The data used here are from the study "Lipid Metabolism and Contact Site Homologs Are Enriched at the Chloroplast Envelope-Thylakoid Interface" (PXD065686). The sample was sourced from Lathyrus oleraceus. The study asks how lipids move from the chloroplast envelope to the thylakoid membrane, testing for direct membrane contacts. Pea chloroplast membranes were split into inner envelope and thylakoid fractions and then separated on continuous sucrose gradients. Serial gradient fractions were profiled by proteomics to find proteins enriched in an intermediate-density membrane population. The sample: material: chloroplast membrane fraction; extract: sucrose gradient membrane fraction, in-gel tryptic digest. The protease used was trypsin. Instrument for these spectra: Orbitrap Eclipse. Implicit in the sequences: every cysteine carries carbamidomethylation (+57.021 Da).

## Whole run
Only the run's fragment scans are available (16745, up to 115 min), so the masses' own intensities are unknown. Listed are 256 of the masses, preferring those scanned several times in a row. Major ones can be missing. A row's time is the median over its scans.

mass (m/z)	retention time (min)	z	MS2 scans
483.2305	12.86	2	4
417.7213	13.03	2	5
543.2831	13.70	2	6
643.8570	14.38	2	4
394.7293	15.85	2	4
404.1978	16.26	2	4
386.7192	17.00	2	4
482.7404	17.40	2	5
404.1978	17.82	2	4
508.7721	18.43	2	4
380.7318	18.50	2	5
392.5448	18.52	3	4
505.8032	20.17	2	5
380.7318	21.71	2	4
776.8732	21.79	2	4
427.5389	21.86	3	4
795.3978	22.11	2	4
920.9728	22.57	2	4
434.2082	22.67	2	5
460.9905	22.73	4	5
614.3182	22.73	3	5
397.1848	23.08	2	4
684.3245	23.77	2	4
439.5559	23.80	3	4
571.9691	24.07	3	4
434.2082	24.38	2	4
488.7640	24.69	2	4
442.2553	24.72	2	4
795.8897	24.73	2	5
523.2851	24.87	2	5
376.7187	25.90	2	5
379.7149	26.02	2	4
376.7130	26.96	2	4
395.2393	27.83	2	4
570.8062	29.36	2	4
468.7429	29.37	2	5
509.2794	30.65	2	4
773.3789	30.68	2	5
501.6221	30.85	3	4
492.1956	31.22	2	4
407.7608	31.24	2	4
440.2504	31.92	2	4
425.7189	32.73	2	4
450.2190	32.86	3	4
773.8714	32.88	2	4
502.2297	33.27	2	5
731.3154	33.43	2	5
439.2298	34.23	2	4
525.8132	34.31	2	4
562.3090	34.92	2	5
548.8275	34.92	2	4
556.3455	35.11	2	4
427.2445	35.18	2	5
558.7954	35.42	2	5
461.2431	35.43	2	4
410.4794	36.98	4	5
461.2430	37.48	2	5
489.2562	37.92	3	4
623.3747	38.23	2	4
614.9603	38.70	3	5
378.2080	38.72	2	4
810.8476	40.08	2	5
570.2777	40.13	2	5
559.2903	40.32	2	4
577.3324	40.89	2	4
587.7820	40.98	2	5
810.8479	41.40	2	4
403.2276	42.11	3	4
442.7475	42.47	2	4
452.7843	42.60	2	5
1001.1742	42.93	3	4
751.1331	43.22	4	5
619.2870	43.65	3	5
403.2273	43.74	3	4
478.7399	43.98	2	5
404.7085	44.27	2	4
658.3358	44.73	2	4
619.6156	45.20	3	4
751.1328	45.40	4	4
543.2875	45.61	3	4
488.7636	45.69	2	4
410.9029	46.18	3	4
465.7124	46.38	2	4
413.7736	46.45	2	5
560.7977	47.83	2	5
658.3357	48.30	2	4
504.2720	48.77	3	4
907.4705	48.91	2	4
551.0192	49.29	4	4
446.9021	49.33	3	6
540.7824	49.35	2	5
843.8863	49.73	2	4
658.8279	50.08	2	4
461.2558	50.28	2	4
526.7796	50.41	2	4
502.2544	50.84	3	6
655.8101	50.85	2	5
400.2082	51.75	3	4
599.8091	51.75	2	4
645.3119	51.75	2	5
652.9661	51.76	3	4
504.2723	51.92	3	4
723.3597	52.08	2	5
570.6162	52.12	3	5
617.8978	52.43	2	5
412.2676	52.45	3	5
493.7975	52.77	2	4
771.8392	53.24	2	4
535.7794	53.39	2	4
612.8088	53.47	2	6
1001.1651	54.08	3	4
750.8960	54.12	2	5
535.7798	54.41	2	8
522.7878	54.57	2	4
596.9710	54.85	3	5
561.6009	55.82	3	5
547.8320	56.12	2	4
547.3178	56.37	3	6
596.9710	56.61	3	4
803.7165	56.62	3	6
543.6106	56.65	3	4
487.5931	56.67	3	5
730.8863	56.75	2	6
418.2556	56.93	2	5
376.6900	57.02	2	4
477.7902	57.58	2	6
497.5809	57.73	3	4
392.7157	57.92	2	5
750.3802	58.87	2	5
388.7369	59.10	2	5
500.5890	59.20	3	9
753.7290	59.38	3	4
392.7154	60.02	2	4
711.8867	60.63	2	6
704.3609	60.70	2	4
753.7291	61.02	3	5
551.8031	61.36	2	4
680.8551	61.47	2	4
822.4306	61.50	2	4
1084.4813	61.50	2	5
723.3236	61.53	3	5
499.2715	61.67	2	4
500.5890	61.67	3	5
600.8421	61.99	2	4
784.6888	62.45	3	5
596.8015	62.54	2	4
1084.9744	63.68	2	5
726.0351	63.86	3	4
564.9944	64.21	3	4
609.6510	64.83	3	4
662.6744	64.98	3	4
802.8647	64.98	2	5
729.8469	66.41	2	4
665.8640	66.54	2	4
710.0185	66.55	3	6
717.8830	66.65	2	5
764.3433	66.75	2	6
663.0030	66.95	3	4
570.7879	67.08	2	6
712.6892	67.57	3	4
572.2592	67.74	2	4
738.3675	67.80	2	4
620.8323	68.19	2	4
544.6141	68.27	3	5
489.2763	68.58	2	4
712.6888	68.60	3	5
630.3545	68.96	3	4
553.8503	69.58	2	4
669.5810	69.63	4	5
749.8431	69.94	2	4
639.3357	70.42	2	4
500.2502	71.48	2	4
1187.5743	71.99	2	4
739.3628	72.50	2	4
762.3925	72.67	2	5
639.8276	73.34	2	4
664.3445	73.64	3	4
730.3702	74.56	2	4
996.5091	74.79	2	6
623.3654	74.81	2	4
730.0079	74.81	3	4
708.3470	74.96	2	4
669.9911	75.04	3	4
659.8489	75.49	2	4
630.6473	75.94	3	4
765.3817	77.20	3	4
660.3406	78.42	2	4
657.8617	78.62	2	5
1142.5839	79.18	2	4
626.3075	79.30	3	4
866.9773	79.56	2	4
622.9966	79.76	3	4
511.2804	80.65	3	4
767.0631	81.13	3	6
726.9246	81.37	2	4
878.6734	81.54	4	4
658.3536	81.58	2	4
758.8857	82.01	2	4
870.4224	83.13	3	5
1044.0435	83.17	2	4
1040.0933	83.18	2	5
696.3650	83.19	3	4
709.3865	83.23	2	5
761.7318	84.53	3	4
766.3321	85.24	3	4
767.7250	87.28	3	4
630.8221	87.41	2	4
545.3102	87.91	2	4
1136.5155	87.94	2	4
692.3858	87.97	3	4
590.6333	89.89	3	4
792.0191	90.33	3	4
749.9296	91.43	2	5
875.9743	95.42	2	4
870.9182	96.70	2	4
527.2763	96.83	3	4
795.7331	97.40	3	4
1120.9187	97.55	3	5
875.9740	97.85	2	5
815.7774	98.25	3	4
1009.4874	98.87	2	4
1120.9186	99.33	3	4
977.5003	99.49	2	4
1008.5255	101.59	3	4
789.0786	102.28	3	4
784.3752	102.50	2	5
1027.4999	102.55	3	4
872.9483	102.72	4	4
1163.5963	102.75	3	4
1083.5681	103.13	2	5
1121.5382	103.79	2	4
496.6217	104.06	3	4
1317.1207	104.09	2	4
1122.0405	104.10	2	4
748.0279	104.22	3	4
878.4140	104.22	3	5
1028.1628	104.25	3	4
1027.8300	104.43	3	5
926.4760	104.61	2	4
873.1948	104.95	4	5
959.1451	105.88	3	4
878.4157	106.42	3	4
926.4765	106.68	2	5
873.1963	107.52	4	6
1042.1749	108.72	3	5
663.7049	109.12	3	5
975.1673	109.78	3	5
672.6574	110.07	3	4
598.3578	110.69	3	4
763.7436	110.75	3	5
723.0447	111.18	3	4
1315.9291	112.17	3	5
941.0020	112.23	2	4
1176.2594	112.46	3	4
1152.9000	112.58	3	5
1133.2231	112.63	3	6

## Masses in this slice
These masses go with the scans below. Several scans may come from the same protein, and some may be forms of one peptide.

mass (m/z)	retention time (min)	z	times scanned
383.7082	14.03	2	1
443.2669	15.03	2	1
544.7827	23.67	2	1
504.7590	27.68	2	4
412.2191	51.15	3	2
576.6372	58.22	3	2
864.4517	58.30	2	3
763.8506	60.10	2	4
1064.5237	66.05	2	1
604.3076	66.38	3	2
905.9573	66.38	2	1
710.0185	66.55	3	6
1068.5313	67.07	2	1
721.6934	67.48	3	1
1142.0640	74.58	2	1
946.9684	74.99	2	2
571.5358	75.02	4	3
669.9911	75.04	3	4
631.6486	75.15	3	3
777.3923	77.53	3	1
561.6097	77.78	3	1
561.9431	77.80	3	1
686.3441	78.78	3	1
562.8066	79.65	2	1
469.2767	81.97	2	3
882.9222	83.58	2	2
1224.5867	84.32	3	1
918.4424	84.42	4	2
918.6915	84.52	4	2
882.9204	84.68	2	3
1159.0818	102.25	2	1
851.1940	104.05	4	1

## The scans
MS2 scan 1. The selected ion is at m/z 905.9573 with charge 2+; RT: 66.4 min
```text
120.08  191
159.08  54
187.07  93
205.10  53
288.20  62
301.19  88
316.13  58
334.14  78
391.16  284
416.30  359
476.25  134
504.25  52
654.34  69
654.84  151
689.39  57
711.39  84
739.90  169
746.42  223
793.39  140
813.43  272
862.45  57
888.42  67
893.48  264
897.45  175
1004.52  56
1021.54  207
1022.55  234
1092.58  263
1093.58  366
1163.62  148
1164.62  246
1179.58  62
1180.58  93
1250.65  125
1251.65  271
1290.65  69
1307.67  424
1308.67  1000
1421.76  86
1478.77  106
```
Annotation: F immonium (120.08) | a(2) (159.08) | b(2) (187.07) | int(FG) (205.10) | b(3)-H2O (316.13) | b(3) (334.14) | b(4) (391.16) | y(3) (416.30) | a(5) (476.25) | b(5) (504.25) | y(13)++ (654.34) | y(6) (689.39) | y(7) (746.42) | y(8) (893.48) | p-NH3++ (897.45) | y(9)-NH3 (1004.52) | y(9) (1021.54) | y(9) isotope (1022.55) | y(10) (1092.58) | y(11) (1163.62) | y(12) (1250.65) | y(13)-NH3 (1290.65) | y(13) (1307.67)
Proposed peptide: GEFGIGSAAQFGSADLRK (confidence 99%)

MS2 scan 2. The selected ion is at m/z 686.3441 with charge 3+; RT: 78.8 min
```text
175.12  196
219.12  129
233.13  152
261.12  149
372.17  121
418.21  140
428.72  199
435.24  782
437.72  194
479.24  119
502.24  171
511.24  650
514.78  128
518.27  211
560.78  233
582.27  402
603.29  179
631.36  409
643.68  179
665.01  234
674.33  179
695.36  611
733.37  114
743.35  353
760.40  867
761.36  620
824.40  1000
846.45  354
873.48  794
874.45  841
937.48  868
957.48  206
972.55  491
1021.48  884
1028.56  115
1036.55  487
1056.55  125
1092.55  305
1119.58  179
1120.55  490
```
Annotation: y(1) (175.12) | int(PY-CO) (233.13) | int(PY) (261.12) | b(7)-H2O++ (372.17) | y(3)-NH3 (418.21) | b(8)-H2O++ (428.72) | y(3) (435.24) | b(8)++ (437.72) | b(9)-H2O++ (502.24) | b(9)++ (511.24) | y(4)-CH4SO (518.27) | b(10)++ (560.78) | y(4) (582.27) | b(5) (603.29) | y(5)-CH4SO (631.36) | p-CH4SO+++ (665.01) | b(6) (674.33) | y(5) (695.36) | a(7) (733.37) | b(7)-H2O (743.35) | y(6)-CH4SO (760.40) | b(7) (761.36) | y(6) (824.40) | a(8) (846.45) | y(7)-CH4SO (873.48) | b(8) (874.45) | y(7) (937.48) | b(9)-CH4SO (957.48) | y(8)-CH4SO (972.55) | b(9) (1021.48) | y(8) (1036.55) | b(10)-CH4SO (1056.55) | a(10) (1092.55) | y(9)-CH4SO (1119.58) | b(10) (1120.55)
Proposed peptide: GRPYEASLM[+15.9949]VLELM[+15.9949]PYR (confidence 99%)

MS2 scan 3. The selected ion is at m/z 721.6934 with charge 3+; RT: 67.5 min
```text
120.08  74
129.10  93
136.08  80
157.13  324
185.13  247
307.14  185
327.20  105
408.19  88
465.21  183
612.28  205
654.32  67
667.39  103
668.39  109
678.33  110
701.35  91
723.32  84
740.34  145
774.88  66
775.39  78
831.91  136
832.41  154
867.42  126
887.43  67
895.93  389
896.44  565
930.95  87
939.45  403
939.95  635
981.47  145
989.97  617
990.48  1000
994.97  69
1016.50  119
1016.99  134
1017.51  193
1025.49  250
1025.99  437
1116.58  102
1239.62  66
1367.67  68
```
Annotation: F immonium (120.08) | y(1)-H2O (129.10) | Y immonium (136.08) | a(2) (157.13) | b(2) (185.13) | y(2) (307.14) | y(3) (408.19) | y(4) (465.21) | y(5) (612.28) | b(13)-NH3++ (654.32) | y(12)++ (701.35) | y(6)-NH3 (723.32) | y(6) (740.34) | y(13)++ (774.88) | y(13)++ isotope (775.39) | y(14)++ (831.91) | y(14)++ isotope (832.41) | y(15)++ (867.42) | y(16)++ (895.93) | y(16)++ isotope (896.44) | y(17)++ (939.45) | y(17)++ isotope (939.95) | y(18)-NH3++ (981.47) | y(18)++ (989.97) | y(18)++ isotope (990.48) | y(19)++ (1025.49) | y(19)++ isotope (1025.99)
Proposed peptide: LATSGANFARAYTVQFGTCK (confidence 99%)

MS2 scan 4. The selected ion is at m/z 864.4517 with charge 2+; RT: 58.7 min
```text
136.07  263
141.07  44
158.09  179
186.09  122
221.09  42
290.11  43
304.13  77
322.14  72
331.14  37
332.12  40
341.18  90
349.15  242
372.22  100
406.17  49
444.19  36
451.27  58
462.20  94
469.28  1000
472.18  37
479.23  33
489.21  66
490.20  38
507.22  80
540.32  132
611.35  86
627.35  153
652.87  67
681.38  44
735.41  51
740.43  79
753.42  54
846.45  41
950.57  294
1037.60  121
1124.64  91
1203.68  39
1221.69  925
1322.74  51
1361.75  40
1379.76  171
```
Annotation: Y immonium (136.07) | a(2) (158.09) | b(2) (186.09) | int(YG) (221.09) | int(YGT-H2O) (304.13) | int(YGT) (322.14) | b(3)-H2O (331.14) | b(3)-NH3 (332.12) | b(3) (349.15) | y(3) (372.22) | b(4) (406.17) | y(4)-H2O (451.27) | y(4) (469.28) | a(5) (479.23) | b(5)-H2O (489.21) | b(5)-NH3 (490.20) | b(5) (507.22) | y(5) (540.32) | y(12)++ (611.35) | y(6) (627.35) | y(13)-H2O++ (652.87) | y(14)-H2O++ (681.38) | y(7) (740.43) | y(9) (950.57) | y(10) (1037.60) | y(11) (1124.64) | y(12)-H2O (1203.68) | y(12) (1221.69) | y(13) (1322.74) | y(14)-H2O (1361.75) | y(14) (1379.76)
Proposed peptide: NAYGTPSSPLLSAPPQK (confidence 99%)

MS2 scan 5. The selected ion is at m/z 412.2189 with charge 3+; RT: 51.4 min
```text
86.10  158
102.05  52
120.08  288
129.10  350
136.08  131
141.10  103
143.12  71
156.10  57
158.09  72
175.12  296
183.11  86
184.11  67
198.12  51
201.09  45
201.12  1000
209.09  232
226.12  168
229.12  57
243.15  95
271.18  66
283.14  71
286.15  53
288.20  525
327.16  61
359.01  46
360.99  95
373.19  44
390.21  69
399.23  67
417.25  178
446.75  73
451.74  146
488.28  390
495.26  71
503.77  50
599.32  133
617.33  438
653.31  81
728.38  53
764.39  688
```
Annotation: L/I immonium (86.10) | E immonium (102.05) | F immonium (120.08) | y(1)-NH3 (158.09) | y(1) (175.12) | int(EA) (201.09) | a(2) (201.12) | b(2) (229.12) | int(NK) (243.15) | y(2)-NH3 (271.18) | y(2) (288.20) | int(NKF) (390.21) | y(3)-H2O (399.23) | y(3) (417.25) | y(7)++ (446.75) | y(4) (488.28) | y(8)-NH3++ (495.26) | y(8)++ (503.77) | y(5)-H2O (599.32) | y(5) (617.33) | y(6) (764.39)
Proposed peptide: DLNKFEAEIR (confidence 99%)

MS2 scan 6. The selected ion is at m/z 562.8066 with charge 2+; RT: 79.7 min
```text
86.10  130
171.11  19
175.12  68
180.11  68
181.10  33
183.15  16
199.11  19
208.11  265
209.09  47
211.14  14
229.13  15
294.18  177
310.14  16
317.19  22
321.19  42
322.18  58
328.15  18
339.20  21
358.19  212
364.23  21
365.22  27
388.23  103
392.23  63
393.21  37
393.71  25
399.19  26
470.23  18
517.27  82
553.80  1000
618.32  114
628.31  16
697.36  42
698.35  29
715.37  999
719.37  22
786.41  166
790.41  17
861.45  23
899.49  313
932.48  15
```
Annotation: L/I immonium (86.10) | y(1) (175.12) | int(PL-CO) (183.15) | b(2)-H2O (208.11) | b(2)-NH3 (209.09) | int(PL) (211.14) | b(3)-H2O (321.19) | b(3)-NH3 (322.18) | b(3) (339.20) | y(6)++ (358.19) | b(4)-H2O (392.23) | b(4)-NH3 (393.21) | y(7)++ (393.71) | p-H2O++ (553.80) | y(5) (618.32) | y(6)-H2O (697.36) | y(6)-NH3 (698.35) | y(6) (715.37) | y(7) (786.41) | y(8) (899.49) | b(9)-H2O (932.48)
Proposed peptide: QPLAPQDSLR (confidence 75%); another sequence or form (confidence 25%)

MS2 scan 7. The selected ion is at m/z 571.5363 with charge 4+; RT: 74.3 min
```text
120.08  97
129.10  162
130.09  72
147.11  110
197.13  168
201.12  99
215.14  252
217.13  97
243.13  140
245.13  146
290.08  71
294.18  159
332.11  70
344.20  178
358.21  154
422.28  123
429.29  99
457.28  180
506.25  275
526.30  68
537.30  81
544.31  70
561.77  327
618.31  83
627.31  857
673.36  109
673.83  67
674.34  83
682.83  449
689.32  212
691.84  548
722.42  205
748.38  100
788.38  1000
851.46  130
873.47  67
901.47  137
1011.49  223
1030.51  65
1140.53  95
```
Annotation: F immonium (120.08) | y(1)-H2O (129.10) | y(1)-NH3 (130.09) | y(1) (147.11) | b(2) (197.13) | int(IS) (201.12) | int(LE-CO) (215.14) | int(PF-CO) (217.13) | int(LE) (243.13) | int(PF) (245.13) | int(EC) (290.08) | y(2) (294.18) | int(SED) (332.11) | b(3) (344.20) | int(PFI) (358.21) | y(3) (422.28) | a(4) (429.29) | b(4) (457.28) | y(8)++ (506.25) | b(5)-H2O (526.30) | y(4) (537.30) | b(5) (544.31) | y(9)-H2O++ (561.77) | y(10)-H2O++ (618.31) | y(10)++ (627.31) | b(6) (673.36) | y(11)-H2O++ (682.83) | int(PFISED) (689.32) | y(11)++ (691.84) | y(6) (722.42) | y(12)++ (748.38) | b(7) (788.38) | y(7) (851.46) | a(8) (873.47) | b(8) (901.47) | y(8) (1011.49) | b(9) (1030.51) | y(9) (1140.53)
Proposed peptide: VPFISEDLELECEGKDKFK (confidence 90%); PVFISEDLELECEGKDKFK (confidence 10%)

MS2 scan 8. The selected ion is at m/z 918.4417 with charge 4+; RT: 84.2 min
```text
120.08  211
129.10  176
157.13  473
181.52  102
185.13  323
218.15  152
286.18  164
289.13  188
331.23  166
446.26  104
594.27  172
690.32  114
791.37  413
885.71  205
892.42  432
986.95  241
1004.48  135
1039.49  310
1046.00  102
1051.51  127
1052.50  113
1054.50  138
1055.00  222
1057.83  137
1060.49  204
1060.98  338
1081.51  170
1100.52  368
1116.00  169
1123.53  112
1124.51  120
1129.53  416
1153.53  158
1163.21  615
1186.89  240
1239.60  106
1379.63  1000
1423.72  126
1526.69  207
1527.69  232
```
Annotation: F immonium (120.08) | y(1)-H2O (129.10) | a(2) (157.13) | b(2) (185.13) | y(2) (218.15) | b(3) (286.18) | int(CK) (289.13) | y(3) (331.23) | y(4) (446.26) | y(12)++ (690.32) | y(7) (791.37) | y(8) (892.42) | y(17)++ (986.95) | y(9) (1039.49) | y(19)-NH3++ (1116.00) | y(19)++ (1124.51) | y(10) (1153.53) | y(12) (1379.63) | b(14) (1423.72) | y(13) (1526.69) | y(13) isotope (1527.69)
Proposed peptide: LATSGANFARAYTVQFGTCKFPENFTGCQDLAK (confidence 90%)

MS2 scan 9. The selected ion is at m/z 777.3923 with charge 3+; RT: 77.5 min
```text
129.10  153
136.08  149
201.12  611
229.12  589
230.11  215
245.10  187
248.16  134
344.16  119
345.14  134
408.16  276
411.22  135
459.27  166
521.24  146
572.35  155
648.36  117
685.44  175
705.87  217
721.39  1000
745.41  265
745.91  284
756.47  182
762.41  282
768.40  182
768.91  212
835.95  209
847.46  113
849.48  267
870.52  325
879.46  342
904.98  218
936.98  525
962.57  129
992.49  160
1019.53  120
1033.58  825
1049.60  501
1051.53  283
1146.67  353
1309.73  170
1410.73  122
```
Annotation: y(1)-H2O (129.10) | Y immonium (136.08) | a(2) (201.12) | b(2) (229.12) | int(TQ) (230.11) | y(2) (248.16) | int(TQD) (345.14) | y(3) (411.22) | y(12)++ (648.36) | y(13)++ (705.87) | y(7) (721.39) | y(14)++ (762.41) | y(15)++ (835.95) | y(16)-CH4SO++ (847.46) | y(8) (849.48) | y(16)++ (879.46) | y(17)-CH4SO++ (904.98) | y(17)++ (936.98) | y(9) (962.57) | y(18)-NH3++ (992.49) | y(19)-CH4SO++ (1019.53) | y(10) (1049.60) | y(19)++ (1051.53) | y(13) (1410.73)
Proposed peptide: VETQDSFLDM[+15.9949]VSLKPGGVYTK (confidence 99%)
Probable co-eluting peptide: M[+15.9949]PYIYNALIVQGR, charge 2, m/z 777.41; its peaks: b(2) (245.10) | b(3) (408.16) | y(4) (459.27) | b(4) (521.24) | y(5) (572.35) | y(6) (685.44) | y(7) (756.47) | y(8) (870.52) | y(9) (1033.58) | y(10) (1146.67) | y(11) (1309.73)

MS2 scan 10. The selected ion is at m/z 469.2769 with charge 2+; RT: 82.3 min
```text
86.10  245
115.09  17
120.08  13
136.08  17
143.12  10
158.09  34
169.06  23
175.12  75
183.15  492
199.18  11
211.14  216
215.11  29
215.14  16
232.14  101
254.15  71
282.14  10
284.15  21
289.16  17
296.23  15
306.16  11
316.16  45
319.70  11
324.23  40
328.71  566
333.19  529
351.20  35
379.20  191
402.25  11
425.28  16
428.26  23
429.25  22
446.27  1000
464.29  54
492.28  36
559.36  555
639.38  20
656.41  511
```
Annotation: L/I immonium (86.10) | y(1)-NH3 (158.09) | b(2) (169.06) | y(1) (175.12) | int(IP-CO) (183.15) | int(IP) (211.14) | y(2)-NH3 (215.11) | int(IT) (215.14) | y(2) (232.14) | a(3) (254.15) | b(3) (282.14) | y(3)-NH3 (316.16) | y(6)-H2O++ (319.70) | int(IPL) (324.23) | y(6)++ (328.71) | y(3) (333.19) | a(4) (351.20) | b(4) (379.20) | int(PLIT) (425.28) | y(4)-H2O (428.26) | y(4)-NH3 (429.25) | y(4) (446.27) | a(5) (464.29) | b(5) (492.28) | y(5) (559.36) | y(6)-NH3 (639.38) | y(6) (656.41)
Proposed peptide: [-17.0265]-QGIPLITGR (confidence 99%)

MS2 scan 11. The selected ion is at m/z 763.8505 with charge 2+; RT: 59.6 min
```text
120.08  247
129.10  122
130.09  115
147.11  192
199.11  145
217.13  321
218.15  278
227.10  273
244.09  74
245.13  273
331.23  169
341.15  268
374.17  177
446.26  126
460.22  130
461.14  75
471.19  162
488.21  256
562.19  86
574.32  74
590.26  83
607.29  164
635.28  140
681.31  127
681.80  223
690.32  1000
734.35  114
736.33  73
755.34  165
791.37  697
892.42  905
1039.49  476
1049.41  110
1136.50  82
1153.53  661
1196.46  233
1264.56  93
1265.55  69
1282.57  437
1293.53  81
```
Relative to scan 8, this peptide measures about 2144.05 Da lighter. Shared peaks include scan 8's y(2), y(3), y(4), y(7), y(8), y(9), y(10) and y(12)++.
Annotation: F immonium (120.08) | y(1)-H2O (129.10) | y(1)-NH3 (130.09) | y(1) (147.11) | int(PE-CO) (199.11) | a(2) (217.13) | y(2) (218.15) | int(PE) (227.10) | int(EN) (244.09) | b(2) (245.13) | y(3) (331.23) | int(PEN) (341.15) | b(3) (374.17) | y(4) (446.26) | a(4) (460.22) | int(GCQD) (461.14) | b(4)-NH3 (471.19) | b(4) (488.21) | y(5) (574.32) | a(5) (607.29) | b(5) (635.28) | y(12)-H2O++ (681.31) | y(12)-NH3++ (681.80) | y(12)++ (690.32) | y(6) (734.35) | b(6) (736.33) | p-NH3++ (755.34) | y(7) (791.37) | y(8) (892.42) | y(9) (1039.49) | y(10)-NH3 (1136.50) | y(10) (1153.53) | b(10) (1196.46) | y(11)-H2O (1264.56) | y(11)-NH3 (1265.55) | y(11) (1282.57)
Proposed peptide: FPENFTGCQDLAK (confidence 99%)

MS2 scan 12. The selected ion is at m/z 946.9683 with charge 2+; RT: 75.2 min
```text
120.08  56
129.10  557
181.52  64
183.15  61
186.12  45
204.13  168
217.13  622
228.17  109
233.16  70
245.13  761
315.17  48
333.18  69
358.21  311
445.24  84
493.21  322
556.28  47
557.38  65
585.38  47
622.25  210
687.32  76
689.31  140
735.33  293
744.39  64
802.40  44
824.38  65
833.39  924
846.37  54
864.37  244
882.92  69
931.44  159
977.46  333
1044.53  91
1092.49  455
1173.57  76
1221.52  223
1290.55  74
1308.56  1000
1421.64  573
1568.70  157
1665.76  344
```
Annotation: F immonium (120.08) | y(1)-H2O (129.10) | y(2)-H2O (186.12) | y(2) (204.13) | int(PF-CO) (217.13) | b(2) (228.17) | int(PF) (245.13) | y(3)-H2O (315.17) | y(3) (333.18) | int(PFI) (358.21) | int(PFIS) (445.24) | y(4) (493.21) | a(5) (557.38) | b(5) (585.38) | y(5) (622.25) | int(PFISED) (689.31) | y(6) (735.33) | y(14)-H2O++ (824.38) | y(14)++ (833.39) | y(7)-H2O (846.37) | y(7) (864.37) | y(15)++ (882.92) | y(8) (977.46) | y(9) (1092.49) | y(10) (1221.52) | y(11)-H2O (1290.55) | y(11) (1308.56) | y(12) (1421.64) | y(13) (1568.70) | y(14) (1665.76)
Proposed peptide: KVPFISEDLELECEGK (confidence 99%)

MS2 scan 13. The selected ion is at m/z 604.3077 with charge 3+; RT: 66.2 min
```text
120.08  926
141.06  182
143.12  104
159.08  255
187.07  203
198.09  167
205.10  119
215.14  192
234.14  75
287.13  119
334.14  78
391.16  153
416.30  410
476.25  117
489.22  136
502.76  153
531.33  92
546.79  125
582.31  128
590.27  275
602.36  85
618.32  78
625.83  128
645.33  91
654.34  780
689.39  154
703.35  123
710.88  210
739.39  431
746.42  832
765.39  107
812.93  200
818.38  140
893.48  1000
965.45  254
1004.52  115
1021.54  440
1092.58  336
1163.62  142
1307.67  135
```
The same neutral mass as scan 1, in a different charge state and at about the same time. Recurring here: that scan's y(6), y(7), y(8), y(9), y(10), y(11), y(13) and y(13)++.
Annotation: F immonium (120.08) | a(2) (159.08) | b(2) (187.07) | int(FG) (205.10) | int(GSAA) (287.13) | b(3) (334.14) | b(4) (391.16) | y(3) (416.30) | y(9)-NH3++ (502.76) | y(4) (531.33) | y(10)++ (546.79) | y(11)++ (582.31) | y(5) (602.36) | y(12)++ (625.83) | y(13)-H2O++ (645.33) | y(13)++ (654.34) | y(6) (689.39) | y(14)++ (710.88) | y(15)++ (739.39) | y(7) (746.42) | y(16)++ (812.93) | y(8) (893.48) | y(9)-NH3 (1004.52) | y(9) (1021.54) | y(10) (1092.58) | y(11) (1163.62) | y(13) (1307.67)
Proposed peptide: GEFGIGSAAQFGSADLRK (confidence 99%)
Probable co-eluting peptide: EIFDITGPCR, charge 2, m/z 604.29; its peaks: y(4) (489.22) | y(5) (590.27) | y(6) (703.35) | y(7) (818.38) | y(8) (965.45)

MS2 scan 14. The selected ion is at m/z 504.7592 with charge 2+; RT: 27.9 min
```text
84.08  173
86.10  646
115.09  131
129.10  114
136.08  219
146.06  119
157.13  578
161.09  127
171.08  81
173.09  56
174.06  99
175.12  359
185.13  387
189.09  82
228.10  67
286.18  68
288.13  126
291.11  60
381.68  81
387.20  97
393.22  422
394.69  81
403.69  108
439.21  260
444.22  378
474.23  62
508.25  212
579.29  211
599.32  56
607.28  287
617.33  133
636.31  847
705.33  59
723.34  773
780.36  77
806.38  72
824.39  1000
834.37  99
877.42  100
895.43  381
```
Annotation: -
Proposed peptide: none found

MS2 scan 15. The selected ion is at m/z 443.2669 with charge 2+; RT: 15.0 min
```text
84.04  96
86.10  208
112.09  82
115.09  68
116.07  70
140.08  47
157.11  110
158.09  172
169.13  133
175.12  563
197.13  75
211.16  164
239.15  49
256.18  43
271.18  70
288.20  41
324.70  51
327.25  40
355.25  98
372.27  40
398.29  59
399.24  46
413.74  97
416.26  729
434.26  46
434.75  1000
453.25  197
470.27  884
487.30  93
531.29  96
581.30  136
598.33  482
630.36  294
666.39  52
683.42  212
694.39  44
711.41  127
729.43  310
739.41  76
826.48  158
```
Annotation: Q-NH3 immonium (84.04) | L/I immonium (86.10) | R-NH3 immonium (112.09) | y(1)-H2O (157.11) | y(1)-NH3 (158.09) | y(1) (175.12) | b(2)-NH3 (239.15) | b(2) (256.18) | y(2)-NH3 (271.18) | y(2) (288.20) | a(3) (327.25) | b(3) (355.25) | y(3)-NH3 (399.24) | y(3) (416.26) | p-H2O++ (434.26) | p-NH3++ (434.75) | b(4)-NH3 (453.25) | b(4) (470.27) | y(4) (531.29) | b(5)-NH3 (581.30) | b(5) (598.33) | y(5) (630.36) | a(6) (683.42) | b(6)-NH3 (694.39) | b(6) (711.41) | y(6) (729.43)
Proposed peptide: RVVDQIR (confidence 99%)

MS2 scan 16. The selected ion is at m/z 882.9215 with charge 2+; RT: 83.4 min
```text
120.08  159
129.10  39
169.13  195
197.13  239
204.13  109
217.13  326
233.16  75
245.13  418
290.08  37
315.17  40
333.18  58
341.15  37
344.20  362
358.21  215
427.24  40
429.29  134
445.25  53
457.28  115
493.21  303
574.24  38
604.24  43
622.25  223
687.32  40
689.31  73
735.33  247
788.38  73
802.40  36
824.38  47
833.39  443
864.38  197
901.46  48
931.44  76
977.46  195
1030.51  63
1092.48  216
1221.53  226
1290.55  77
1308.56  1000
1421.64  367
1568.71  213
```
Against scan 12, this peptide measures about 128.09 Da lighter. Shared peaks include scan 12's y(7), y(8), y(9), y(10), y(11), y(12), y(13) and y(14)++. Moved by the same mass: scan 12's b(5) to 457.28 (b(4) here).
Annotation: F immonium (120.08) | y(1)-H2O (129.10) | a(2) (169.13) | b(2) (197.13) | y(2) (204.13) | int(PF-CO) (217.13) | int(PF) (245.13) | int(EC) (290.08) | y(3)-H2O (315.17) | y(3) (333.18) | b(3) (344.20) | int(PFI) (358.21) | a(4) (429.29) | int(PFIS) (445.25) | b(4) (457.28) | y(4) (493.21) | y(5)-H2O (604.24) | y(5) (622.25) | int(PFISED) (689.31) | y(6) (735.33) | b(7) (788.38) | y(14)-H2O++ (824.38) | y(14)++ (833.39) | y(7) (864.38) | b(8) (901.46) | y(8) (977.46) | b(9) (1030.51) | y(9) (1092.48) | y(10) (1221.53) | y(11)-H2O (1290.55) | y(11) (1308.56) | y(12) (1421.64) | y(13) (1568.71)
Proposed peptide: VPFISEDLELECEGK (confidence 99%)

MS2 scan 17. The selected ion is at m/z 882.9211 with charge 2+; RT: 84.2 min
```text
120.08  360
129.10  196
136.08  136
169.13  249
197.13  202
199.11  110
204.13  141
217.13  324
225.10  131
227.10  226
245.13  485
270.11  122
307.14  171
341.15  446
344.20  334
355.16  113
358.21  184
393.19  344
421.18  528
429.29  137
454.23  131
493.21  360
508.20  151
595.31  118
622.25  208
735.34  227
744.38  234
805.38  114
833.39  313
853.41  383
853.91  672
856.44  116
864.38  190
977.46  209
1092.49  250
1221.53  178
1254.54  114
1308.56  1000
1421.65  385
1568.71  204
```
Same precursor as scan 16. Shared peaks include scan 16's y(7), y(8), y(9), y(10), y(11), y(12), y(13) and y(14)++.
Annotation: F immonium (120.08) | y(1)-H2O (129.10) | a(2) (169.13) | b(2) (197.13) | y(2) (204.13) | int(PF-CO) (217.13) | int(PF) (245.13) | b(3) (344.20) | int(PFI) (358.21) | y(4) (493.21) | y(5) (622.25) | y(6) (735.34) | y(14)++ (833.39) | y(7) (864.38) | y(8) (977.46) | y(9) (1092.49) | y(10) (1221.53) | y(11) (1308.56) | y(12) (1421.65) | y(13) (1568.71)
Proposed peptide: VPFISEDLELECEGK (confidence 99%)

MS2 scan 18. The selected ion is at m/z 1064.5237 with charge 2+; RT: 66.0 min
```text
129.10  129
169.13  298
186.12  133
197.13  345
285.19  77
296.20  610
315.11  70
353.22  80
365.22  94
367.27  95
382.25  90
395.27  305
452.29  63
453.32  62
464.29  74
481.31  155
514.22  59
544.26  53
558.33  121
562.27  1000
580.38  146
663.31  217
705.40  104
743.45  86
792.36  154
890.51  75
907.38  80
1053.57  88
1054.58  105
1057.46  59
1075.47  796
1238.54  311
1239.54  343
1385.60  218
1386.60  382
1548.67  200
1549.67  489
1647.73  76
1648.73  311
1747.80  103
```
Annotation: y(1)-H2O (129.10) | int(PV-CO) (169.13) | b(2) (186.12) | int(PV) (197.13) | int(PVV) (296.20) | int(PGC) (315.11) | b(4)-NH3 (365.22) | b(4) (382.25) | int(PVVV) (395.27) | a(5) (453.32) | b(5)-NH3 (464.29) | b(5) (481.31) | int(PADET) (514.22) | y(5)-H2O (544.26) | int(PVVVY) (558.33) | y(5) (562.27) | b(6) (580.38) | y(6) (663.31) | int(PVVVYF) (705.40) | b(7) (743.45) | y(7) (792.36) | b(8) (890.51) | y(8) (907.38) | b(9) (1053.57) | b(9) isotope (1054.58) | y(10)-H2O (1057.46) | y(10) (1075.47) | y(11) (1238.54) | y(11) isotope (1239.54) | y(12) (1385.60) | y(13) (1548.67) | y(14) (1647.73)
Proposed peptide: GKPVVVYFYPADETPGCTK (confidence 99%)

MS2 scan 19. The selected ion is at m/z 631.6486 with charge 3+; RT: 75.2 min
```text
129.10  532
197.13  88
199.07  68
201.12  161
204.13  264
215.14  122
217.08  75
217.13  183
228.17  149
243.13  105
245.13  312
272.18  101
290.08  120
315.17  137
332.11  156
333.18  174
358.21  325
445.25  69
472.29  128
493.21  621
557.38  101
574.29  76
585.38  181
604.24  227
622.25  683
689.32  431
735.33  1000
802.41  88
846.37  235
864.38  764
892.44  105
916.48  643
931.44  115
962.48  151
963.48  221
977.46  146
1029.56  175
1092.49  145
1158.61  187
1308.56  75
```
Same neutral mass as scan 12, in a different charge state and at about the same time. Shared peaks include scan 12's y(3), y(4), y(5), y(6), y(7), y(8), y(9) and y(11).
Annotation: y(1)-H2O (129.10) | int(VP) (197.13) | int(SE-H2O) (199.07) | int(IS) (201.12) | y(2) (204.13) | int(LE-CO) (215.14) | int(SE) (217.08) | int(PF-CO) (217.13) | b(2) (228.17) | int(LE) (243.13) | int(PF) (245.13) | int(EC) (290.08) | y(3)-H2O (315.17) | int(SED) (332.11) | y(3) (333.18) | int(PFI) (358.21) | int(PFIS) (445.25) | b(4) (472.29) | y(4) (493.21) | a(5) (557.38) | int(PFISE) (574.29) | b(5) (585.38) | y(5)-H2O (604.24) | y(5) (622.25) | int(PFISED) (689.32) | y(6) (735.33) | y(7)-H2O (846.37) | y(7) (864.38) | b(8) (916.48) | y(8) (977.46) | b(9) (1029.56) | y(9) (1092.49) | b(10) (1158.61) | y(11) (1308.56)
Proposed peptide: KVPFISEDLELECEGK (confidence 99%)

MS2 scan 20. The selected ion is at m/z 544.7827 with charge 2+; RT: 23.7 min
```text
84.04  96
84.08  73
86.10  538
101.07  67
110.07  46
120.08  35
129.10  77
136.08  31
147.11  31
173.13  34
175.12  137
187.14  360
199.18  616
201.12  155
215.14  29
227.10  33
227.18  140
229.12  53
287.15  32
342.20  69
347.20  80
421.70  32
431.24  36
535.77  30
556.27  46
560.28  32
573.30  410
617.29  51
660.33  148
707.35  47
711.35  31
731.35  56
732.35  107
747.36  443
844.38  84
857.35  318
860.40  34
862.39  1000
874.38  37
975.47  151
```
Annotation: E-H2O immonium (84.04) | L/I immonium (86.10) | y(1) (175.12) | a(2) (199.18) | int(LD-CO) (201.12) | int(PE) (227.10) | b(2) (227.18) | int(LD) (229.12) | y(5)++ (287.15) | b(3) (342.20) | y(3) (347.20) | p-H2O++ (535.77) | y(5)-NH3 (556.27) | y(5) (573.30) | y(6) (660.33) | y(7) (747.36) | y(8)-H2O (844.38) | y(8) (862.39) | y(9) (975.47)
Proposed peptide: LLDSSPEATR (confidence 99%)

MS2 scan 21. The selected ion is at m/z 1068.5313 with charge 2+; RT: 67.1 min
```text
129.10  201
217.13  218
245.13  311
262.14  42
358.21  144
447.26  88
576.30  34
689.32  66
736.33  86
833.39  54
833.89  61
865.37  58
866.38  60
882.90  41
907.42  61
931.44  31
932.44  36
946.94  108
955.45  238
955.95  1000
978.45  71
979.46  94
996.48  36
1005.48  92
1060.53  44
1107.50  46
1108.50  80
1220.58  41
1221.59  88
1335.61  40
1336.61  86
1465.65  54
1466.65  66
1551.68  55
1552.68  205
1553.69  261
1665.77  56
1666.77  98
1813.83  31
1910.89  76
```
Relative to scan 19, the neutral mass is about 243.12 Da heavier. Moved by the same mass: scan 19's y(2) to 447.26 (y(4) here), y(3) to 576.30 (y(5) here), y(4) to 736.33 (y(6) here), y(5) to 865.37 (y(7) here), y(6) to 978.45 (y(8) here).
Annotation: y(1)-H2O (129.10) | y(2) (262.14) | y(4) (447.26) | y(5) (576.30) | y(6) (736.33) | y(7) (865.37) | y(7) isotope (866.38) | y(8) (978.45) | y(9) (1107.50) | y(10) (1220.58) | y(11) (1335.61) | y(13) (1551.68)
Proposed peptide: KVPFISEDLELECEGKDK (confidence 90%)

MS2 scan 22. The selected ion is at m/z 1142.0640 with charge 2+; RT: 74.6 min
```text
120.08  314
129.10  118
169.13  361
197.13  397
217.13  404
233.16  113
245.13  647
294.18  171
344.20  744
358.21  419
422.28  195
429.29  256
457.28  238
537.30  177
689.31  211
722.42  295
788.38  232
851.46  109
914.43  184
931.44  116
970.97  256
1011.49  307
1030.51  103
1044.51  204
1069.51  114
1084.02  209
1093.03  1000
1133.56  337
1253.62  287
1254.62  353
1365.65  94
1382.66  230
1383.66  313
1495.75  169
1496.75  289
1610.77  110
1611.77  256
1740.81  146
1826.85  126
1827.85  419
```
The same neutral mass as scan 7, in a different charge state and at about the same time. Recurring here: that scan's b(7), b(9), y(2), y(3), y(4), y(6), y(7) and y(8).
Annotation: F immonium (120.08) | y(1)-H2O (129.10) | a(2) (169.13) | b(2) (197.13) | int(PF-CO) (217.13) | int(PF) (245.13) | y(2) (294.18) | b(3) (344.20) | int(PFI) (358.21) | y(3) (422.28) | a(4) (429.29) | b(4) (457.28) | y(4) (537.30) | int(PFISED) (689.31) | y(6) (722.42) | b(7) (788.38) | y(7) (851.46) | y(8) (1011.49) | b(9) (1030.51) | y(18)-NH3++ (1084.02) | p-NH3++ (1133.56) | y(10) (1253.62) | b(11)-H2O (1254.62) | y(11) (1382.66) | y(11) isotope (1383.66) | y(12) (1495.75) | y(12) isotope (1496.75) | y(13) (1610.77) | y(15) (1826.85)
Proposed peptide: VPFISEDLELECEGKDKFK (confidence 99%)

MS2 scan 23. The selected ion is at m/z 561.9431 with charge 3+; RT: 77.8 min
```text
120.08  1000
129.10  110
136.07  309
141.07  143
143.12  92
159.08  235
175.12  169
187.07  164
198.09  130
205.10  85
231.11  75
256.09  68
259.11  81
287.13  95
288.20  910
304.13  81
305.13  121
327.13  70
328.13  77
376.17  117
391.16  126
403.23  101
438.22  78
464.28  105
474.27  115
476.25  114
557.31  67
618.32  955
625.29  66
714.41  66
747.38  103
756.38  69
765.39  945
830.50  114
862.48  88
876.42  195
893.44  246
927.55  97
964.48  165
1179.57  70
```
Annotation: F immonium (120.08) | a(2) (159.08) | y(1) (175.12) | b(2) (187.07) | int(FG) (205.10) | int(GSAA) (287.13) | y(2) (288.20) | b(4) (391.16) | y(3) (403.23) | y(8)-H2O++ (438.22) | y(4) (474.27) | y(6) (618.32) | y(7)-H2O (747.38) | y(7) (765.39) | y(8)-NH3 (876.42) | y(8) (893.44) | y(9) (964.48) | y(12) (1179.57)
Proposed peptide: GEFGIGSAAQFGSADLR as its M+1 isotope (confidence 99%)

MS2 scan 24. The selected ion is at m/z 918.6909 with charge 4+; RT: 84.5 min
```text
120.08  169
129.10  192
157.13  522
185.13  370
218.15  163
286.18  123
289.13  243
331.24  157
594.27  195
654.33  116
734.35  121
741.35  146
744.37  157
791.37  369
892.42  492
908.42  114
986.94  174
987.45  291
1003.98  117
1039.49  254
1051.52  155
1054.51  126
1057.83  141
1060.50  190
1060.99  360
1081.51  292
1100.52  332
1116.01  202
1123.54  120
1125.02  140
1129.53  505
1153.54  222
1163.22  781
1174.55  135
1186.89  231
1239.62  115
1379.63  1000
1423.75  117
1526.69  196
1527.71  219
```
Annotation: F immonium (120.08) | y(1)-H2O (129.10) | a(2) (157.13) | b(2) (185.13) | y(2) (218.15) | b(3) (286.18) | int(CK) (289.13) | y(3) (331.24) | b(13)-NH3++ (654.33) | y(6) (734.35) | b(8)-H2O (744.37) | y(7) (791.37) | y(8) (892.42) | y(17)++ (986.94) | y(17)++ isotope (987.45) | y(9) (1039.49) | y(18)++ (1060.50) | y(19)-NH3++ (1116.01) | y(10) (1153.54) | y(12) (1379.63) | b(14) (1423.75) | y(13) (1526.69)
Proposed peptide: LATSGANFARAYTVQFGTCKFPENFTGCQDLAK as its M+1 isotope (confidence 90%)

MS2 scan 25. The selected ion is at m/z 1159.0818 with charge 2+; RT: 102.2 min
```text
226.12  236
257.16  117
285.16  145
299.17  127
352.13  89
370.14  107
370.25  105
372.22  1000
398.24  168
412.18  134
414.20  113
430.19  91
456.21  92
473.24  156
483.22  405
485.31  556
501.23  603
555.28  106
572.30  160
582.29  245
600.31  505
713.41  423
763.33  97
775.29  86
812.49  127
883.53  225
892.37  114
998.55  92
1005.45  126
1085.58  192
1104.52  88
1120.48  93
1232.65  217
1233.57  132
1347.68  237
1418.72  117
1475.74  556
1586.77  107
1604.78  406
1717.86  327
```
Annotation: int(PQ) (226.12) | y(2)-H2O (257.16) | int(GGAV) (285.16) | int(LGGA) (299.17) | y(3) (372.22) | b(5)-H2O (412.18) | b(5) (430.19) | a(6) (473.24) | b(6)-H2O (483.22) | y(4) (485.31) | b(6) (501.23) | b(7)-H2O (582.29) | y(6) (713.41) | y(7) (812.49) | y(8) (883.53) | y(9) (998.55) | y(10) (1085.58) | y(11) (1232.65) | y(12) (1347.68) | y(13) (1418.72) | y(14) (1475.74) | y(15)-H2O (1586.77) | y(15) (1604.78) | y(16) (1717.86)
Proposed peptide: SDLGGAVIEGADFSDAVLDLPQK (confidence 99%)

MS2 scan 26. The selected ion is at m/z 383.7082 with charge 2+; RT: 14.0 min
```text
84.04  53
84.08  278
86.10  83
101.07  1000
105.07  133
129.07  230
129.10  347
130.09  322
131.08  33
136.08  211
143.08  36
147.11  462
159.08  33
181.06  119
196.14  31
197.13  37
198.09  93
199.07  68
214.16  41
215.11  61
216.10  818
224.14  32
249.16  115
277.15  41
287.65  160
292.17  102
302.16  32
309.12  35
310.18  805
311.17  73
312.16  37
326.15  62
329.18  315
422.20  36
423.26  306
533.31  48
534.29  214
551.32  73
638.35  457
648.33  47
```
Annotation: Q-NH3 immonium (84.04) | K-NH3 immonium (84.08) | L/I immonium (86.10) | a(2) (101.07) | b(2) (129.07) | y(1)-H2O (129.10) | y(1)-NH3 (130.09) | int(AS-CO) (131.08) | Y immonium (136.08) | y(1) (147.11) | int(AS) (159.08) | b(3)-H2O (198.09) | b(3) (216.10) | int(IY-CO) (249.16) | int(IY) (277.15) | y(2)-H2O (292.17) | y(2) (310.18) | int(SQI-H2O) (311.17) | b(4)-H2O (326.15) | int(SQI) (329.18) | y(3) (423.26) | y(4)-H2O (533.31) | y(4)-NH3 (534.29) | y(4) (551.32) | y(5) (638.35)
Proposed peptide: GASQIYK (confidence 99%)

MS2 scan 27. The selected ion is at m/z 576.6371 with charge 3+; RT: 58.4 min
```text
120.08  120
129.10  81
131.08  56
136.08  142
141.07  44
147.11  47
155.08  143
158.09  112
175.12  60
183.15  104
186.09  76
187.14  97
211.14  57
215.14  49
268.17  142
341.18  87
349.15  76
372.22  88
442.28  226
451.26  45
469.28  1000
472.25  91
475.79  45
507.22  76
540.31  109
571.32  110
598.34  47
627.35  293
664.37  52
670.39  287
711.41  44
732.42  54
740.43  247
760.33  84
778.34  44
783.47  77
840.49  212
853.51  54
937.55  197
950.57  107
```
The same neutral mass as scan 4, in a different charge state and at about the same time. Recurring here: scan 4's b(3), b(5), y(3), y(4), y(5), y(6), y(7) and y(9).
Annotation: y(1)-H2O (129.10) | Y immonium (136.08) | y(1) (147.11) | a(2) (158.09) | int(PL-CO) (183.15) | b(2) (186.09) | int(PL) (211.14) | b(3) (349.15) | y(3) (372.22) | y(4)-H2O (451.26) | y(4) (469.28) | y(9)++ (475.79) | b(5) (507.22) | y(5) (540.31) | y(6) (627.35) | y(7) (740.43) | b(8)-H2O (760.33) | b(8) (778.34) | y(8) (853.51) | y(9) (950.57)
Proposed peptide: NAYGTPSSPLLSAPPQK (confidence 99%)

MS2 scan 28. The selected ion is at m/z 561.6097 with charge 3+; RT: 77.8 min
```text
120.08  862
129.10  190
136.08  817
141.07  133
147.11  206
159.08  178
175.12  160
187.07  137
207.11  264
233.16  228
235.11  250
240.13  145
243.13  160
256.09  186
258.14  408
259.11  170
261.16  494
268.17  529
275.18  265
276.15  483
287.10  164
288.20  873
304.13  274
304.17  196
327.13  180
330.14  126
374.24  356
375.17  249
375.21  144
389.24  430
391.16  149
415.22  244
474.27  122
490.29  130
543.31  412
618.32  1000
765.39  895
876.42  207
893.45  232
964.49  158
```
Against scan 1, this peptide measures about 128.09 Da lighter. The peaks in common include scan 1's b(2) and b(4). Moved by the same mass: scan 1's y(3) to 288.20 (y(2) here), y(7) to 618.32 (y(6) here), y(8) to 765.39 (y(7) here), y(9) to 893.45 (y(8) here), y(10) to 964.49 (y(9) here).
Annotation: F immonium (120.08) | a(2) (159.08) | y(1) (175.12) | b(2) (187.07) | int(IGS-H2O) (240.13) | int(IGS) (258.14) | y(2) (288.20) | b(4) (391.16) | y(4) (474.27) | y(6) (618.32) | y(7) (765.39) | y(8)-NH3 (876.42) | y(8) (893.45) | y(9) (964.49)
Proposed peptide: GEFGIGSAAQFGSADLR (confidence 99%)

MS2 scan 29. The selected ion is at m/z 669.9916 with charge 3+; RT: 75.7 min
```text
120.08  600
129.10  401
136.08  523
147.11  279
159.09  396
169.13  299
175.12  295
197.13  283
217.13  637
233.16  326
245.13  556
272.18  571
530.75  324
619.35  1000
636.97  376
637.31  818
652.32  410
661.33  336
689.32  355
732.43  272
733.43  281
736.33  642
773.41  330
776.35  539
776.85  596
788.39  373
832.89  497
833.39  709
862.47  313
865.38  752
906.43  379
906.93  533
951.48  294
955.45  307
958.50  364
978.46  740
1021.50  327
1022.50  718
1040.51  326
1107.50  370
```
Compared with scan 21, the neutral mass is about 128.10 Da lighter. Recurring here: that scan's y(6), y(7), y(8) and y(9).
Annotation: F immonium (120.08) | y(1)-H2O (129.10) | y(1) (147.11) | a(2) (169.13) | b(2) (197.13) | y(16)+++ (636.97) | y(16)+++ isotope (637.31) | int(PFISED) (689.32) | y(6) (736.33) | y(13)++ (776.35) | y(13)++ isotope (776.85) | b(7) (788.39) | y(14)++ (832.89) | y(14)++ isotope (833.39) | y(7) (865.38) | y(15)++ (906.43) | y(15)++ isotope (906.93) | y(8) (978.46) | y(9) (1107.50)
Proposed peptide: VPFISEDLELECEGKDK (confidence 99%)

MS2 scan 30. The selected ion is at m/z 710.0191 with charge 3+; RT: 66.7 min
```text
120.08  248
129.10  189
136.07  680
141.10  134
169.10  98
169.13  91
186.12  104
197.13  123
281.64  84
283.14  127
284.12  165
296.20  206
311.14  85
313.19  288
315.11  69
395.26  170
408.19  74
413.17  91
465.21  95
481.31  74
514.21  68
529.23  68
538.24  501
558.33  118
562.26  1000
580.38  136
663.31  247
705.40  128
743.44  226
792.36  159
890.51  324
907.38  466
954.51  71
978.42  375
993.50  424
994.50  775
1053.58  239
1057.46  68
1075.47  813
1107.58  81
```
The same neutral mass as scan 18, at another charge. Shared peaks include that scan's b(7), b(8), b(9), y(5), y(6), y(7), y(8) and y(10).
Annotation: F immonium (120.08) | y(1)-H2O (129.10) | Y immonium (136.07) | b(2)-NH3 (169.10) | int(PV-CO) (169.13) | b(2) (186.12) | int(PV) (197.13) | y(5)++ (281.64) | int(YF-CO) (283.14) | int(PAD) (284.12) | int(PVV) (296.20) | int(YF) (311.14) | int(PGC) (315.11) | int(PVVV) (395.26) | y(3) (408.19) | int(PADE) (413.17) | y(4) (465.21) | b(5) (481.31) | int(PADET) (514.21) | y(10)-H2O++ (529.23) | y(10)++ (538.24) | int(PVVVY) (558.33) | y(5) (562.26) | b(6) (580.38) | y(6) (663.31) | int(PVVVYF) (705.40) | b(7) (743.44) | y(7) (792.36) | b(8) (890.51) | y(8) (907.38) | y(9) (978.42) | b(9) (1053.58) | y(10)-H2O (1057.46) | y(10) (1075.47)
Proposed peptide: GKPVVVYFYPADETPGCTK (confidence 99%)

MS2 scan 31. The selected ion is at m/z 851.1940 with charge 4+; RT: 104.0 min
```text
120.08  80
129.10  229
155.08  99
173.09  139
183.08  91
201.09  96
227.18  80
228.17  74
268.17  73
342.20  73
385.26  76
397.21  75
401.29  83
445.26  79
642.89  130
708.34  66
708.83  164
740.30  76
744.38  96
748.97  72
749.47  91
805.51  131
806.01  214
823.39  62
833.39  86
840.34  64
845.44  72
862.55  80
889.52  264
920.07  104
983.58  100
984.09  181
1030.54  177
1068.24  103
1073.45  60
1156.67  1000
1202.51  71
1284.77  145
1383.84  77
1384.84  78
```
Annotation: int(PG) (155.08) | a(2) (173.09) | b(2)-H2O (183.08) | b(2) (201.09) | int(IL) (227.18) | int(VK) (228.17) | int(PGL) (268.17) | int(DIL) (342.20) | b(4)-H2O (397.21) | y(3) (401.29) | y(7)++ (445.26) | y(11)++ (642.89) | y(13)++ (748.97) | y(13)++ isotope (749.47) | y(14)++ (805.51) | y(14)++ isotope (806.01) | b(15)++ (840.34) | y(7) (889.52) | y(18)++ (983.58) | y(18)++ isotope (984.09) | b(9)-H2O (1073.45) | y(10) (1156.67) | b(10)-H2O (1202.51) | y(11) (1284.77) | y(12) (1383.84) | y(12) isotope (1384.84)
Proposed peptide: EALTEM[+15.9949]REDESEGADILLVKPGLPYLDIIR (confidence 90%)

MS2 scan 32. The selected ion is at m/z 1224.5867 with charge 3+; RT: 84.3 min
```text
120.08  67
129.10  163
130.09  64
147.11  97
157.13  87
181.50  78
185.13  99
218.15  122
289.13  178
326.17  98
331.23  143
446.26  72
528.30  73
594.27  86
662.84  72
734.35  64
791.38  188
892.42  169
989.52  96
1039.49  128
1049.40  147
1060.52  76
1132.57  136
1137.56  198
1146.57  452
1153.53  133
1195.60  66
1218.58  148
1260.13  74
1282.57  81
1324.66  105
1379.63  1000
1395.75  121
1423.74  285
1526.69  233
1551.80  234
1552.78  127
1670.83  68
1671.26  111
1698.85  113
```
Annotation: F immonium (120.08) | y(1)-H2O (129.10) | y(1)-NH3 (130.09) | y(1) (147.11) | a(2) (157.13) | b(2) (185.13) | y(2) (218.15) | int(CK) (289.13) | y(3) (331.23) | y(4) (446.26) | b(13)++ (662.84) | y(6) (734.35) | y(7) (791.38) | y(8) (892.42) | b(10) (989.52) | y(9) (1039.49) | b(21)-H2O++ (1137.56) | b(21)++ (1146.57) | y(10) (1153.53) | p-NH3+++ (1218.58) | y(11) (1282.57) | b(13) (1324.66) | y(12) (1379.63) | b(14) (1423.74) | y(13) (1526.69) | b(15) (1551.80) | b(16) (1698.85)
Proposed peptide: LATSGANFARAYTVQFGTCKFPENFTGCQDLAK as its M+1 isotope (confidence 99%)

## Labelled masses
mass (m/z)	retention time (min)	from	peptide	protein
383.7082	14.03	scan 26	GASQIYK	Protein MITOFERRINLIKE 1 (A0A9D5BIA6)
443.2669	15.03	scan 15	RVVDQIR	rpl22
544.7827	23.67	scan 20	LLDSSPEATR	Protein PLASTID TRANSCRIPTIONALLY ACTIVE 14 (A0A9D5BM73)
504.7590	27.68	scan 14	unknown	-
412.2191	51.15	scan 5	DLNKFEAEIR	Thylakoid lumenal protein TL20.3, chloroplastic (A0A9D4YLC0)
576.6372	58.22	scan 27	NAYGTPSSPLLSAPPQK	Thylakoid lumenal protein TL20.3, chloroplastic (A0A9D4YLC0)
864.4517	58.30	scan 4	NAYGTPSSPLLSAPPQK	Thylakoid lumenal protein TL20.3, chloroplastic (A0A9D4YLC0)
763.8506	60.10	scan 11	FPENFTGCQDLAK	Photosystem I reaction center subunit N, chloroplastic (A0A9D4WLL5)
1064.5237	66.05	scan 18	GKPVVVYFYPADETPGCTK	Peroxiredoxin Q, chloroplastic (A0A9D5AKE0)
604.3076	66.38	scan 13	GEFGIGSAAQFGSADLRK	Thylakoid lumenal protein TL20.3, chloroplastic (A0A9D4YLC0)
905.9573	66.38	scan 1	GEFGIGSAAQFGSADLRK	Thylakoid lumenal protein TL20.3, chloroplastic (A0A9D4YLC0)
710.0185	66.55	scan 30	GKPVVVYFYPADETPGCTK	Peroxiredoxin Q, chloroplastic (A0A9D5AKE0)
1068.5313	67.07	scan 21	KVPFISEDLELECEGKDK	Photosystem I reaction center subunit N, chloroplastic (A0A9D4WLL5)
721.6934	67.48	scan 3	LATSGANFARAYTVQFGTCK	Photosystem I reaction center subunit N, chloroplastic (A0A9D4WLL5)
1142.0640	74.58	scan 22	VPFISEDLELECEGKDKFK	Photosystem I reaction center subunit N, chloroplastic (A0A9D4WLL5)
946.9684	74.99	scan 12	KVPFISEDLELECEGK	Photosystem I reaction center subunit N, chloroplastic (A0A9D4WLL5)
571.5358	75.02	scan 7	VPFISEDLELECEGKDKFK	Photosystem I reaction center subunit N, chloroplastic (A0A9D4WLL5)
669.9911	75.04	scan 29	VPFISEDLELECEGKDK	Photosystem I reaction center subunit N, chloroplastic (A0A9D4WLL5)
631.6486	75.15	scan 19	KVPFISEDLELECEGK	Photosystem I reaction center subunit N, chloroplastic (A0A9D4WLL5)
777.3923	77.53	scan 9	VETQDSFLDM[+15.9949]VSLKPGGVYTK	TOC75
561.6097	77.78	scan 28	GEFGIGSAAQFGSADLR	Thylakoid lumenal protein TL20.3, chloroplastic (A0A9D4YLC0)
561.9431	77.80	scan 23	GEFGIGSAAQFGSADLR as its M+1 isotope	Thylakoid lumenal protein TL20.3, chloroplastic (A0A9D4YLC0)
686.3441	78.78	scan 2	GRPYEASLM[+15.9949]VLELM[+15.9949]PYR	rpl22
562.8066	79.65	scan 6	QPLAPQDSLR (uncertain)	-
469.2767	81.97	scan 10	[-17.0265]-QGIPLITGR	psbE
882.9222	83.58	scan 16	VPFISEDLELECEGK	Photosystem I reaction center subunit N, chloroplastic (A0A9D4WLL5)
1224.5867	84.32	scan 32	LATSGANFARAYTVQFGTCKFPENFTGCQDLAK as its M+1 isotope	Photosystem I reaction center subunit N, chloroplastic (A0A9D4WLL5)
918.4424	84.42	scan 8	LATSGANFARAYTVQFGTCKFPENFTGCQDLAK	Photosystem I reaction center subunit N, chloroplastic (A0A9D4WLL5)
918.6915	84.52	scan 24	LATSGANFARAYTVQFGTCKFPENFTGCQDLAK as its M+1 isotope	Photosystem I reaction center subunit N, chloroplastic (A0A9D4WLL5)
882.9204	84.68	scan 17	VPFISEDLELECEGK	Photosystem I reaction center subunit N, chloroplastic (A0A9D4WLL5)
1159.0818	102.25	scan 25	SDLGGAVIEGADFSDAVLDLPQK	Thylakoid lumenal protein TL20.3, chloroplastic (A0A9D4YLC0)
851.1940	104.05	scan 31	EALTEM[+15.9949]REDESEGADILLVKPGLPYLDIIR	HEMB

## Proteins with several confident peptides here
- Scans 1, 4, 5, 13, 23, 25, 27 and 28: 5 peptides of Thylakoid lumenal protein TL20.3, chloroplastic (KIW84_025236, A0A9D4YLC0). These scans cover residues 72-99, 175-197 and 227-243 of its 261 residues.
- Scans 2 and 15: 2 peptides of Large ribosomal subunit protein uL22c (rpl22, P23408). These scans cover residues 102-125 of its 204 residues.
- Scans 3, 7, 8, 11, 12, 16, 17, 19, 21, 22, 24, 29 and 32: 8 peptides of Photosystem I reaction center subunit N, chloroplastic (KIW84_052037, A0A9D4WLL5). These scans cover residues 107-139 and 142-161 of its 170 residues.